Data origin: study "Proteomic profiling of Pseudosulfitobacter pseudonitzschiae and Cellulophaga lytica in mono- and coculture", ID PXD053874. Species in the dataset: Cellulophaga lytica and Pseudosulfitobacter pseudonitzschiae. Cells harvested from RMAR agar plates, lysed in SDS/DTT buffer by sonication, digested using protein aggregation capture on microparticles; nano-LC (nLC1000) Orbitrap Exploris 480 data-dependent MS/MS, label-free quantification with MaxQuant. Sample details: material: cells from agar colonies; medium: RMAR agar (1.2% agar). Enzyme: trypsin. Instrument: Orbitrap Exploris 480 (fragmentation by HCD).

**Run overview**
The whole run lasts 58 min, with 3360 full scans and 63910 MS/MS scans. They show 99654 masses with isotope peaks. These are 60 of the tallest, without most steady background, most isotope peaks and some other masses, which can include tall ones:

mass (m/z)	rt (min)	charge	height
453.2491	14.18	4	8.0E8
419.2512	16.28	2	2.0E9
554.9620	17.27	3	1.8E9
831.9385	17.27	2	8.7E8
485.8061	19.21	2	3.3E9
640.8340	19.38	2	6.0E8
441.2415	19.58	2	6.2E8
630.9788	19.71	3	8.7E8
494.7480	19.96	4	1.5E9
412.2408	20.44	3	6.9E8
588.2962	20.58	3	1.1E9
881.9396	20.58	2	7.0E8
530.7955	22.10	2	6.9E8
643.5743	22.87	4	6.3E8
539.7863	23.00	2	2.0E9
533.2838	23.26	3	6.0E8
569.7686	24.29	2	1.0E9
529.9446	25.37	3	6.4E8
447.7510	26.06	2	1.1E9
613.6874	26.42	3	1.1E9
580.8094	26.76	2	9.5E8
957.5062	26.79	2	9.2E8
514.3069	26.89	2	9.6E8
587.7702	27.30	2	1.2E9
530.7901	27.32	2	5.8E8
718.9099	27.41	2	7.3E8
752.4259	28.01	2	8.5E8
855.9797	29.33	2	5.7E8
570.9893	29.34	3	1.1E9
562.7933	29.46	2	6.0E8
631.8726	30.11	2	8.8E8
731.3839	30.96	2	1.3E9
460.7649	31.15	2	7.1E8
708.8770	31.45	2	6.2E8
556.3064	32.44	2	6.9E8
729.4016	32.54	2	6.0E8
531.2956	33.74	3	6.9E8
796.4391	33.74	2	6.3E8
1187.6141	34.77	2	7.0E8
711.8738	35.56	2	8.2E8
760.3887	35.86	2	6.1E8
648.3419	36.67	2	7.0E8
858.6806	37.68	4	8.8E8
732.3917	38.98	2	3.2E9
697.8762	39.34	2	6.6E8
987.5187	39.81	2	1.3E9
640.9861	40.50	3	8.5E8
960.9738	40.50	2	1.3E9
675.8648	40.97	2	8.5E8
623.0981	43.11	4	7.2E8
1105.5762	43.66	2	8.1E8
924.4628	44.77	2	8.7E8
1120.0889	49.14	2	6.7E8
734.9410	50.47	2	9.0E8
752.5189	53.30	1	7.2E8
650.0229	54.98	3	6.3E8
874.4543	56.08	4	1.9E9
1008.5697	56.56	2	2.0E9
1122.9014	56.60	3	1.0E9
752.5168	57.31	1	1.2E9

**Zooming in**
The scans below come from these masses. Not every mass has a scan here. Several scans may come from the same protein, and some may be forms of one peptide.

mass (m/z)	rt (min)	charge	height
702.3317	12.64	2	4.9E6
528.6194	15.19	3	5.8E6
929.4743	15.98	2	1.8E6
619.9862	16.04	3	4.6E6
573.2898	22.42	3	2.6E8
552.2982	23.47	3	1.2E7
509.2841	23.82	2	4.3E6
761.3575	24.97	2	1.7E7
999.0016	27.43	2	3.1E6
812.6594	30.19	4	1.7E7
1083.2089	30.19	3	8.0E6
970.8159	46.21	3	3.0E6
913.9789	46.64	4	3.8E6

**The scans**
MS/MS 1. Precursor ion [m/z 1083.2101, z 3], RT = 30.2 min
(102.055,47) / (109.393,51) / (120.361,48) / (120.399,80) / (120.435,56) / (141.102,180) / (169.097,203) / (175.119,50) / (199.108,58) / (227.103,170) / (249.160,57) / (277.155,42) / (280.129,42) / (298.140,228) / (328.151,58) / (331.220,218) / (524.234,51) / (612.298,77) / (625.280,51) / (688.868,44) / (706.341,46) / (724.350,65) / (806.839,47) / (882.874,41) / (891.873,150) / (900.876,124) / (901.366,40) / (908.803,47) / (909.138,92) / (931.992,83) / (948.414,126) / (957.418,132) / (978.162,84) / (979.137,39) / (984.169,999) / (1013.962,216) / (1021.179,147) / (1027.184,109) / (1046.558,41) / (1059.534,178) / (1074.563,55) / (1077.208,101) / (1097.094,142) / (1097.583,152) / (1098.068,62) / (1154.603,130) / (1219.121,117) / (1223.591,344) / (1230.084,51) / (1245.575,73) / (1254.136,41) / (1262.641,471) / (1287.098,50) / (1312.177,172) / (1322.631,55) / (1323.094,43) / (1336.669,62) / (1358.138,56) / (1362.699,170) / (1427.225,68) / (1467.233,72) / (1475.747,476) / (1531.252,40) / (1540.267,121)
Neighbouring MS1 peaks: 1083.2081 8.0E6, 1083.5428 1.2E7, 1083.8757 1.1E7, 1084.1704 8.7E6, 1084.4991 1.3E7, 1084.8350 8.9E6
Proposed peptide: APEPETVSEDTTKSNTALGQELYINIDRR (very high)
Protein: Two component transcriptional regulator, LytTR family (Celly_1235, F0RGN4)
Fragment matches: y26+++ 984.169, y26++ 1475.747, y22++ 1262.641, b3 298.140, y2 331.220, b2 169.097, a2 141.102, y28+++ 1059.534, y23++ 1312.177, internal PE 227.103, y24++ 1362.699, y19++ 1097.094, y20++ 1154.603, y27++ 1540.267, y21++ 1219.121, y27+++ 1027.184, precursor-H2O+++ 1077.208, y16++ 931.992, y26-NH3++ 1467.233, y25++ 1427.225, b7 724.350, internal PE-CO 199.108, internal PET 328.151, internal LY-CO 249.160, b5 524.234, b6 625.280, y1 175.119, immonium E 102.055, b7-H2O 706.341, y11++ 688.868, internal LY 277.155, b3-H2O 280.129, y18++ 1046.558, y22-NH3++ 1254.136, y27-H2O++ 1531.252

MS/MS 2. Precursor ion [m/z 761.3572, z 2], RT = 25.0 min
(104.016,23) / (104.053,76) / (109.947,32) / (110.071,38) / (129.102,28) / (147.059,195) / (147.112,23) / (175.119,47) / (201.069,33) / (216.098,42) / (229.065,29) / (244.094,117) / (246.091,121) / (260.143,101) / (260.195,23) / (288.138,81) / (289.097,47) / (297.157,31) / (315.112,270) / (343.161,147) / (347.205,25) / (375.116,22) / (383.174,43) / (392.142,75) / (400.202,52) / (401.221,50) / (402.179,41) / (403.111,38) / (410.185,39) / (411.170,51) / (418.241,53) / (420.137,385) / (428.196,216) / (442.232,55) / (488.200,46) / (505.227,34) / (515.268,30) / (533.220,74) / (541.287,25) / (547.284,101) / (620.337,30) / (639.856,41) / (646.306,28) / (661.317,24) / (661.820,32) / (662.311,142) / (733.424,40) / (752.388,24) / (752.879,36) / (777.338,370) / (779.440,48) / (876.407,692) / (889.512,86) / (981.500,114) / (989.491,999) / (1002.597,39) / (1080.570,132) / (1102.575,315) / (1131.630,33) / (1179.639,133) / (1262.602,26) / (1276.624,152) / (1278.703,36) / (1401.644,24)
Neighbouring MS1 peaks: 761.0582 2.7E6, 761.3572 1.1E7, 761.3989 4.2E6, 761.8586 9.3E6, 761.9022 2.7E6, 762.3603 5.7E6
Proposed peptide: MNC[+71.0371]IIVDDEATAR (high)
Protein: Two component transcriptional regulator, LytTR family (Celly_1235, F0RGN4)
Fragment matches: y9 989.491, y8 876.407, b3 420.137, y7 777.338, y10 1102.575, y11 1276.624, y6 662.311, b2 246.091, y5 547.284, internal C[+71.0371]I-CO 260.143, internal C[+71.0371]I 288.138, immonium M 104.053, a3 392.142, b4 533.220, y4 418.241, internal C[+71.0371]II 401.221, y1 175.119, internal NC[+71.0371] 289.097, internal NC[+71.0371]I 402.179, b3-NH3 403.111, a4 505.227, internal NC[+71.0371]II 515.268, b2-NH3 229.065, b5 646.306, y3 347.205

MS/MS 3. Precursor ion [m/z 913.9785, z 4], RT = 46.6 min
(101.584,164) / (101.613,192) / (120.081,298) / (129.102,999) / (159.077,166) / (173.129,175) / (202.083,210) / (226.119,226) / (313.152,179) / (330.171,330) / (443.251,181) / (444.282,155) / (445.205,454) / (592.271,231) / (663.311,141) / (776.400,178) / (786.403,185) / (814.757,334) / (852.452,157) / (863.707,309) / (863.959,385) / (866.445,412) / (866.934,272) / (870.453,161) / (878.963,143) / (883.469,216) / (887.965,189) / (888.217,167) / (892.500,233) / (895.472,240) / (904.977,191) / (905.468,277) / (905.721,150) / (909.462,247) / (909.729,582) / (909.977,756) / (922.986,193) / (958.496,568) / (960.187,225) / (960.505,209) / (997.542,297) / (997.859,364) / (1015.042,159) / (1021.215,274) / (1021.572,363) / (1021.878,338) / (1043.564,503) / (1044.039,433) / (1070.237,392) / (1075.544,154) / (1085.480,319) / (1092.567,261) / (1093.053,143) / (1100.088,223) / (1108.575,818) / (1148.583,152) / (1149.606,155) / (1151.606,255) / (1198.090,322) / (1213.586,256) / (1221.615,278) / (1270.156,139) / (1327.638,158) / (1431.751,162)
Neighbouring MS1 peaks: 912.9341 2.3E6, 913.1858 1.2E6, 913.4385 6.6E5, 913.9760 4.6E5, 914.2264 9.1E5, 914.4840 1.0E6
Proposed peptide: not identified

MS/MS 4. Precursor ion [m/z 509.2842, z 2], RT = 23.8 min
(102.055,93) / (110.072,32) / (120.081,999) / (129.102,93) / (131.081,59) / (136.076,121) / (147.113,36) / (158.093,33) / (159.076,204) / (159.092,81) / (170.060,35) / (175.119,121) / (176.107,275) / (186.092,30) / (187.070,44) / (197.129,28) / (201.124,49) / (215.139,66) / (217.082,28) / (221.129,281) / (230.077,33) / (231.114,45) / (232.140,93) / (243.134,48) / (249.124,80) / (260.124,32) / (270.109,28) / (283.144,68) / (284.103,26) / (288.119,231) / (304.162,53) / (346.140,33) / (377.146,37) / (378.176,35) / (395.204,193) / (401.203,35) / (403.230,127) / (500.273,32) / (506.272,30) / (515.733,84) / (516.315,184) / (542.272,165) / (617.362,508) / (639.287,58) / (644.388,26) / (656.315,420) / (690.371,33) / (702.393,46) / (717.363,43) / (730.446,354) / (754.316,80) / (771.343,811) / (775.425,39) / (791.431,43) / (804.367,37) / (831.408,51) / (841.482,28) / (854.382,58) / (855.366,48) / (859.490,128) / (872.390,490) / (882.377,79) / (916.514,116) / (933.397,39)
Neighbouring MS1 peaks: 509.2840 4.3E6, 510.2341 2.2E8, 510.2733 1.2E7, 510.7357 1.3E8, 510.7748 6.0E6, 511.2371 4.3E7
Proposed peptide: TGELTLVER (very high)
Protein: 6-phosphogluconolactonase (Celly_2210, F0RFQ6)
Fragment matches: y5 617.362, y6 730.446, b3 288.119, b2 159.076, y4 516.315, y7 859.490, y3 403.230, y1 175.119, y8 916.514, immonium E 102.055, a2 131.081, y2 304.162, b4 401.203, y1-NH3 158.093, precursor-H2O++ 500.273, a3 260.124, y7-H2O 841.482, b3-H2O 270.109
Another precursor seems to contribute: FTDNFYGR/2 at m/z 510.23, with y2 232.140, b2 249.124, y3 395.204, y4 542.272, y5 656.315, y6 771.343, y7 872.390

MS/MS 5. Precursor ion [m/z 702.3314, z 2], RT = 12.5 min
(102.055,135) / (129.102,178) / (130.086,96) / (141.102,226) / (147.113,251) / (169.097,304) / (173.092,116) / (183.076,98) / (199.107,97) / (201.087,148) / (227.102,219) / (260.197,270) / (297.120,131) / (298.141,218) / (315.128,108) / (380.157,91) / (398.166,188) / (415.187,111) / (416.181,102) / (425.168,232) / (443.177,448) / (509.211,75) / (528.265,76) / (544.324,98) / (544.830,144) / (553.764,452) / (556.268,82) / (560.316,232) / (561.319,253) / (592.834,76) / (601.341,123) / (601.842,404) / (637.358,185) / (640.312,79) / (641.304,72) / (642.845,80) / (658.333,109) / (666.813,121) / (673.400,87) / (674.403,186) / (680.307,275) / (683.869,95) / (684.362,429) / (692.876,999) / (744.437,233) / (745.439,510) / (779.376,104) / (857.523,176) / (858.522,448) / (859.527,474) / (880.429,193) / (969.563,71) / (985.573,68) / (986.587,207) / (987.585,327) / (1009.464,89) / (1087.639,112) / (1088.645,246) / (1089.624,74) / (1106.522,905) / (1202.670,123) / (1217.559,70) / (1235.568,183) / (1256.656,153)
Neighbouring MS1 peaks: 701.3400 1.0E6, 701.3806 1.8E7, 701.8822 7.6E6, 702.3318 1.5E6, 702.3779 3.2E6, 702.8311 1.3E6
Relative to scan 1, this peptide measures about 1843.96 Da lighter. Recurring here: that scan's b2 and b3. Moved by the same mass, divided by the ion's charge: scan 1's y26++ to 553.764 (y10++ here).
Proposed peptide: APEPETVSEDTTK (very high)
Protein: Two component transcriptional regulator, LytTR family (Celly_1235, F0RGN4)
Fragment matches: y10 1106.522, y10++ 553.764, b2 169.097, y6 680.307, y1 147.113, a2 141.102, b3 298.141, y8 880.429, y11 1235.568, y1-H2O 129.102, immonium E 102.055, y12++ 666.813, y7 779.376, y1-NH3 130.086, y9 1009.464, y11-H2O 1217.559
Another precursor seems to contribute: EANTQLAIRQEK/2 at m/z 700.88, with b2 201.087, b3 315.128, b4 416.181, y4 560.316, y5 673.400, y6 744.437, y7 857.523, y8 985.573

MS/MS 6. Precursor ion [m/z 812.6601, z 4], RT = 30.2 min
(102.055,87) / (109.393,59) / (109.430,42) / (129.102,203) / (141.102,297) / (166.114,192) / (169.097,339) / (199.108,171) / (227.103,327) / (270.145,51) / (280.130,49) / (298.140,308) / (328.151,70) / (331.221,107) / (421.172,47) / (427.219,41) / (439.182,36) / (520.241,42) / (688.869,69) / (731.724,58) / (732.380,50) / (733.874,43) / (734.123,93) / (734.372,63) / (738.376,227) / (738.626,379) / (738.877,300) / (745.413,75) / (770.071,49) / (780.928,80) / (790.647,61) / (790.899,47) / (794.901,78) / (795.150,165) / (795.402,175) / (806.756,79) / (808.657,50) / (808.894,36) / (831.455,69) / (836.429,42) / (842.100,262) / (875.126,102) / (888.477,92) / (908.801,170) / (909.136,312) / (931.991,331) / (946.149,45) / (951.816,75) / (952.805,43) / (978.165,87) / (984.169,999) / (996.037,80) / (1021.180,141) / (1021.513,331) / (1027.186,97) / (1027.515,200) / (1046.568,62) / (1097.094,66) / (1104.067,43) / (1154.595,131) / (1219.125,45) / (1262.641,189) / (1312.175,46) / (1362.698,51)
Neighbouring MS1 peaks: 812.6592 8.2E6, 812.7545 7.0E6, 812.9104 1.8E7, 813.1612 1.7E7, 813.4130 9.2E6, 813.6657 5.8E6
The same neutral mass as scan 1, in a different charge state and at about the same time. Shared peaks include scan 1's y19++, y20++, y21++, y22++, y23++, y24++, y26+++ and y27+++.
Proposed peptide: APEPETVSEDTTKSNTALGQELYINIDRR (very high)
Protein: Two component transcriptional regulator, LytTR family (Celly_1235, F0RGN4)
Fragment matches: y26+++ 984.169, y26++++ iso1 738.626, b2 169.097, y16++ 931.991, internal PE 227.103, y24+++ iso1 909.136, b3 298.140, y26++++ iso2 738.877, a2 141.102, y22+++ 842.100, y26++++ 738.376, y27+++ iso1 1027.515, y2++ 166.114, y22++ 1262.641, y28++++ iso2 795.402, internal PE-CO 199.108, y24+++ 908.801, y28++++ iso1 795.150, y20++ 1154.595, y2 331.221, y23+++ 875.126, y27+++ 1027.186, y15++ 888.477, immonium E 102.055, y17++ 996.037, y13++ 780.928, y28++++ 794.901, y12++ 745.413, y25+++ 951.816, internal PET 328.151, y11++ 688.869, y14++ 831.455, y19++ 1097.094, y18++ 1046.568, y19+++ 731.724, a3 270.145, y24++ 1362.698, y20+++ 770.071, b3-H2O 280.130, y23++ 1312.175, y21++ 1219.125, internal PETV 427.219

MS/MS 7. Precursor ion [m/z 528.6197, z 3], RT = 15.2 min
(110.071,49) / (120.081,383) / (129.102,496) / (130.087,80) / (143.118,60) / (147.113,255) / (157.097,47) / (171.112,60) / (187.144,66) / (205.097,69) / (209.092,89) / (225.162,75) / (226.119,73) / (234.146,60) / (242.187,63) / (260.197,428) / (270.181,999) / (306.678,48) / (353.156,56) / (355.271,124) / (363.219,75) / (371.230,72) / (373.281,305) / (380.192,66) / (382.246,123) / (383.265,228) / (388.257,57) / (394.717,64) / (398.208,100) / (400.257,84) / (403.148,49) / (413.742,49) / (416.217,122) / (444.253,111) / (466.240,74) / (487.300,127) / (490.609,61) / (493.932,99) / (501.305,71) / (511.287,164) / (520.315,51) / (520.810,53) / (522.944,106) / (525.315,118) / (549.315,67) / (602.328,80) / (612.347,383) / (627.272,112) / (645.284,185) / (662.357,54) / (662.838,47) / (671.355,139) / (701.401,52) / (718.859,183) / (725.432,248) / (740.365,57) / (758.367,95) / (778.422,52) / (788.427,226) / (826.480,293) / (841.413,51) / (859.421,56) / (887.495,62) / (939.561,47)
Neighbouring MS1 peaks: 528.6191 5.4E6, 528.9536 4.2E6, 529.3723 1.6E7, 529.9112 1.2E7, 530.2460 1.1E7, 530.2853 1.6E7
Proposed peptide: NKDEGTLTLSHQIK (very high)
Protein: 6-phosphogluconolactonase (Celly_2210, F0RFQ6)
Fragment matches: y1-H2O 129.102, y2 260.197, y5 612.347, y7 826.480, y1 147.113, y6 725.432, b6 645.284, y12++ 671.355, y4 525.315, b6-H2O 627.272, precursor-NH3+++ 522.944, b7 758.367, y1-NH3 130.087, y6++ 363.219, internal LSHQ 466.240, b2-NH3 226.119, y3-NH3 371.230, y10++ 549.315, y2-H2O 242.187, b7-H2O 740.365, y3 388.257, internal SHQ 353.156, b8 859.421, y12-H2O++ 662.357, y9++ 520.810, b8-H2O 841.413, y7++ 413.742, immonium H 110.071, internal DEGT 403.148, y5++ 306.678, y8 939.561

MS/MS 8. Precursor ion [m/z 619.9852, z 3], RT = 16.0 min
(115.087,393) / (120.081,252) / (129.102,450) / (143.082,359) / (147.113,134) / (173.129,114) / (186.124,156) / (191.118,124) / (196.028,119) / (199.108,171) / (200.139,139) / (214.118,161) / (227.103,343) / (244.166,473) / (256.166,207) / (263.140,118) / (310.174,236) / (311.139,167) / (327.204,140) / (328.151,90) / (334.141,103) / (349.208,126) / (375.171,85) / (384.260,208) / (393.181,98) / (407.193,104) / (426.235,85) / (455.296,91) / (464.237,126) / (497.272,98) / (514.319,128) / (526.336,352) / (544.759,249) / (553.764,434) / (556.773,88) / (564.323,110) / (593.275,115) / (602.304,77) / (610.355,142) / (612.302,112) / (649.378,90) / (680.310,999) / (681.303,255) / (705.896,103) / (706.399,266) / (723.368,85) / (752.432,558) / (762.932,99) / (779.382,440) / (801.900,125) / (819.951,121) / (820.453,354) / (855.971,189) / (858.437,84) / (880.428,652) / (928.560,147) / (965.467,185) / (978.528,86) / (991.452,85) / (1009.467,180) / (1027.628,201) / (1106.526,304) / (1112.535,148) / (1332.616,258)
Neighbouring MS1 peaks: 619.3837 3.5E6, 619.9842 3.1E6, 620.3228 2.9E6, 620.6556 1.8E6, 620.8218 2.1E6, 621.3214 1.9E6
Relative to scan 5, the neutral mass is about 454.29 Da heavier. Shared peaks include that scan's y1, y6, y7, y8, y9, y10 and y10++. Shifted by that mass: scan 5's b3 to 752.432 (b8 here).
Proposed peptide: AALAKAPEPETVSEDTTK (very high)
Protein: Two component transcriptional regulator, LytTR family (Celly_1235, F0RGN4)
Fragment matches: y6 680.310, y8 880.428, b8 752.432, y1-H2O 129.102, y7 779.382, y10++ 553.764, a2 115.087, b2 143.082, b6 526.336, internal PE 227.103, y10 1106.526, y12 1332.616, y10-H2O++ 544.759, internal ALAK 384.260, b3 256.166, y9 1009.467, internal PE-CO 199.108, b4 327.204, internal AK 200.139, y1 147.113, y3 349.208, y4 464.237, y15++ 801.900, y5 593.275, b5 455.296, internal PET 328.151, b10 978.528, internal KAPE 426.235, y9-H2O 991.452, y16++ 858.437

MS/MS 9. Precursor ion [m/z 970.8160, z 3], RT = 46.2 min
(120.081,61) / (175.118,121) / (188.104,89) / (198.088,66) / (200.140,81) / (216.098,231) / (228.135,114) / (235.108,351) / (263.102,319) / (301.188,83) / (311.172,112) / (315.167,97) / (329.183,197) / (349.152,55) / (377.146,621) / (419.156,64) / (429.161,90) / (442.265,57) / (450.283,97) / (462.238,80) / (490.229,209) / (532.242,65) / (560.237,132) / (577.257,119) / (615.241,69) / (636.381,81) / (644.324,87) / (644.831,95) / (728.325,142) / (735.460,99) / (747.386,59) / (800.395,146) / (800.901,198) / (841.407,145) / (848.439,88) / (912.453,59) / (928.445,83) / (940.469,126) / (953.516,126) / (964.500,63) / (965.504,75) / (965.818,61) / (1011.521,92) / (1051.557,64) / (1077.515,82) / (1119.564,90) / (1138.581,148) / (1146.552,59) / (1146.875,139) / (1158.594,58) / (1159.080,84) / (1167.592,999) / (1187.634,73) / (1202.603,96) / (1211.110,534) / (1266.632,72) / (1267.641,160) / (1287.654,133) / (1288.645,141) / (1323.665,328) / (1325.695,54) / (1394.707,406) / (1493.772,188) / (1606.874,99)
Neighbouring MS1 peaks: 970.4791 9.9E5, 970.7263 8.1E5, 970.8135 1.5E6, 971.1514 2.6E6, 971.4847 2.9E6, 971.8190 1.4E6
Proposed peptide: DFNLSPSEDWLLVAGQSSNDVSVFKR (very high)
Protein: 6-phosphogluconolactonase (Celly_2210, F0RFQ6)
Fragment matches: y21++ 1167.592, b3 377.146, y22++ 1211.110, y13 1394.707, a2 235.108, y12 1323.665, b2 263.102, internal QS 216.098, b4 490.229, y14 1493.772, y23++ 1267.641, y10 1138.581, internal PSEDWL 728.325, b5-NH3 560.237, y17++ 953.516, y1 175.118, b5 577.257, internal NL 228.135, y6 735.460, y15 1606.874, internal NLS 315.167, y3 450.283, y22-NH3++ 1202.603, internal PSED 429.161, internal QS-CO 188.104, y21-NH3++ 1159.080, y5 636.381, internal NL-CO 200.140, a4 462.238, y11 1266.632, internal PSEDW 615.241, internal QS-H2O 198.088, y9 1051.557, immonium F 120.081, y14++ 747.386, y21-H2O++ 1158.594, a3 349.152

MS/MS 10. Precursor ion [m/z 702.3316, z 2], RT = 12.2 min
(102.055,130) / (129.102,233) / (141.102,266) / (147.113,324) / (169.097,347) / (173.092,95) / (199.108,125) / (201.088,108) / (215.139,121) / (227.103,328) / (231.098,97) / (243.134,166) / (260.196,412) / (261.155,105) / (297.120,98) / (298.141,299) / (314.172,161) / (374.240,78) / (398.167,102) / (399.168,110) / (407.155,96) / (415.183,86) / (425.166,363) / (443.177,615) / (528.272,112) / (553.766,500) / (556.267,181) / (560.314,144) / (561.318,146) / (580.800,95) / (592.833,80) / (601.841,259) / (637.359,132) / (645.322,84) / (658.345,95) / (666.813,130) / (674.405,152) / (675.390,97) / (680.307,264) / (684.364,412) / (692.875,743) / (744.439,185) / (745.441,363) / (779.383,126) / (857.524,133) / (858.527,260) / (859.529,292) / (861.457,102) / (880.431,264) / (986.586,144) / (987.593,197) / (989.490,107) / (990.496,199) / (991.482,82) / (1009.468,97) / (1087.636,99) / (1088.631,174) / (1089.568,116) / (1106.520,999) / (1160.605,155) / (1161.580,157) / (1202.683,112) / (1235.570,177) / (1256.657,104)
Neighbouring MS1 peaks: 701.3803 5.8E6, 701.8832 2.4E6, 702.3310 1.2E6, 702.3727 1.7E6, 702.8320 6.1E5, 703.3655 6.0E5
The same precursor as scan 5 and at about the same time. Recurring here: scan 5's y6, y7, y8, y9, y10, y10++, y11 and y12++.
Proposed peptide: APEPETVSEDTTK (very high)
Protein: Two component transcriptional regulator, LytTR family (Celly_1235, F0RGN4)
Fragment matches: y10 1106.520, y10++ 553.766, b2 169.097, y1 147.113, b3 298.141, a2 141.102, y6 680.307, y8 880.431, y1-H2O 129.102, y11 1235.570, immonium E 102.055, y12++ 666.813, y7 779.383, y9 1009.468

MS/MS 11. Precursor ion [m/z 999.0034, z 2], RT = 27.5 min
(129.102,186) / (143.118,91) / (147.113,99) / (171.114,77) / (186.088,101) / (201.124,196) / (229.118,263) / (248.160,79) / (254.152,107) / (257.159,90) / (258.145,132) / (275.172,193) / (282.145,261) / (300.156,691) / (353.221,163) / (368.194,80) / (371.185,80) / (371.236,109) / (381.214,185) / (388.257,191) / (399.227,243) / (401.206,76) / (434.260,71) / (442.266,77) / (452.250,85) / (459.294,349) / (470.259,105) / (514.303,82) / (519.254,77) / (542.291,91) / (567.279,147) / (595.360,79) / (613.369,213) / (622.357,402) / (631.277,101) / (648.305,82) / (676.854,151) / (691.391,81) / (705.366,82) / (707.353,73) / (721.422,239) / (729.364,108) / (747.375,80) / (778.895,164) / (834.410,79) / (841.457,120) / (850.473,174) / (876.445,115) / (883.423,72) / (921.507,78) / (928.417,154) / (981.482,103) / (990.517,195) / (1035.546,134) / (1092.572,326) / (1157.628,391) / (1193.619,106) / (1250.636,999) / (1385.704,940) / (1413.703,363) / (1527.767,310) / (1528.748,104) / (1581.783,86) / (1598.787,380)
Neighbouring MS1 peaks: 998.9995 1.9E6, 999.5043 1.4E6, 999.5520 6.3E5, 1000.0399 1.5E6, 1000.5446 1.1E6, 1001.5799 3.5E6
Proposed peptide: EVAVANYGTGNAEVYAIQK (very high)
Protein: 6-phosphogluconolactonase (Celly_2210, F0RFQ6)
Fragment matches: y12 1250.636, b3 300.156, y5 622.357, y15 1598.787, y13 1413.703, y4 459.294, y10 1092.572, y14 1527.767, b2 229.118, b3-H2O 282.145, b4 399.227, y6 721.422, a2 201.124, y2 275.172, y3 388.257, y1-H2O 129.102, b4-H2O 381.214, y7 850.473, b6-NH3 567.279, y9 1035.546, y2-NH3 258.145, y17-NH3++ 876.445, y3-NH3 371.236, b7-H2O 729.364, y11 1193.619, b5 470.259, internal AN 186.088, y1 147.113, internal VA-CO 143.118, y2-H2O 257.159, y15-NH3 1581.783, b5-H2O 452.250, b7 747.375, y8 921.507, y4-NH3 442.266, internal VA 171.114, y13++ 707.353
Another precursor seems to contribute: VKNGTLPMPAINVNDSVTK/2 at m/z 999.54, with y2 248.160, y4 434.260, b6 613.369, b8 841.457, y13 1385.704

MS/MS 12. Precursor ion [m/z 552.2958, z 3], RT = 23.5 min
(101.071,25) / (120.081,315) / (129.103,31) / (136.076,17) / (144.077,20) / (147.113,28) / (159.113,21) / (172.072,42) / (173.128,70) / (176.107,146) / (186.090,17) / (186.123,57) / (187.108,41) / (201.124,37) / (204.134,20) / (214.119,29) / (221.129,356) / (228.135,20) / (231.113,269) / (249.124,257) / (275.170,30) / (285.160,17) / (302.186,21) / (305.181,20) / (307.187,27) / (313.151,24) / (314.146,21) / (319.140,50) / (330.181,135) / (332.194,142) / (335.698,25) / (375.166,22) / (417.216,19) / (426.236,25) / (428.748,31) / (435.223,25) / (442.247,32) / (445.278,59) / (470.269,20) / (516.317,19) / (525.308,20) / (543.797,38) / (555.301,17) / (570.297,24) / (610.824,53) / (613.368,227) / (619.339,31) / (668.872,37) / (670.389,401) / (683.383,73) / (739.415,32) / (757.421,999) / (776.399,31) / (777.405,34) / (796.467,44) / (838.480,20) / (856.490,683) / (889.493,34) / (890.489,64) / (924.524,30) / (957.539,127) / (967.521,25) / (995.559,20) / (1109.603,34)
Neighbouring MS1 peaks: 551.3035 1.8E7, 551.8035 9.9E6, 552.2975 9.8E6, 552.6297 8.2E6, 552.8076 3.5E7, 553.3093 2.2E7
Proposed peptide: NGFVQNAQILQHTGK (very high)
Protein: 6-phosphogluconolactonase (Celly_2210, F0RFQ6)
Fragment matches: immonium F 120.081, y6 683.383, y2-H2O 186.123, y11-NH3++ 610.824, b3 319.140, y7 796.467, b2 172.072, y2-NH3 187.108, y12++ 668.872, y10 1109.603, y4 442.247, y1-H2O 129.103, y11++ 619.339, y8 924.524, y1 147.113, immonium Q 101.071, y5 570.297, y9 995.559, y3 305.181, a2 144.077, y2 204.134, y10++ 555.301
Another precursor seems to contribute: FTVSGPAIGGAK/2 at m/z 552.81, with b2 249.124, y3 275.170, y4 332.194, b4 435.223, y5 445.278, y6 516.317, y7 613.368, y8 670.389, y9 757.421, y10 856.490, y11 957.539

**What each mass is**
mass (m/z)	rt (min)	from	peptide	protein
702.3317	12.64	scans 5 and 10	APEPETVSEDTTK	Two component transcriptional regulator, LytTR family (F0RGN4)
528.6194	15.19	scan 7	NKDEGTLTLSHQIK	6-phosphogluconolactonase (F0RFQ6)
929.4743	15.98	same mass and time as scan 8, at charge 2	AALAKAPEPETVSEDTTK	Two component transcriptional regulator, LytTR family (F0RGN4)
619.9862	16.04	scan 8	AALAKAPEPETVSEDTTK	Two component transcriptional regulator, LytTR family (F0RGN4)
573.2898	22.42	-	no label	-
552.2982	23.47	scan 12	NGFVQNAQILQHTGK	6-phosphogluconolactonase (F0RFQ6)
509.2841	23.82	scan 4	TGELTLVER	6-phosphogluconolactonase (F0RFQ6)
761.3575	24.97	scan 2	MNC[+71.0371]IIVDDEATAR	Two component transcriptional regulator, LytTR family (F0RGN4)
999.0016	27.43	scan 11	EVAVANYGTGNAEVYAIQK	6-phosphogluconolactonase (F0RFQ6)
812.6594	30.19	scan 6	APEPETVSEDTTKSNTALGQELYINIDRR	Two component transcriptional regulator, LytTR family (F0RGN4)
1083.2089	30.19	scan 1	APEPETVSEDTTKSNTALGQELYINIDRR	Two component transcriptional regulator, LytTR family (F0RGN4)
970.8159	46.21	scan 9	DFNLSPSEDWLLVAGQSSNDVSVFKR	6-phosphogluconolactonase (F0RFQ6)
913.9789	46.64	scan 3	no label	-

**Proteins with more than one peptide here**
- Scans 1, 2, 5, 6, 8 and 10: 4 peptides of Two component transcriptional regulator, LytTR family (Celly_1235, F0RGN4). These scans cover residues 1-13 and 115-148 of its 240 residues.
- Scans 4, 7, 9, 11 and 12: 5 peptides of 6-phosphogluconolactonase (Celly_2210, F0RFQ6). These scans cover residues 107-140, 279-287 and 297-336 of its 349 residues.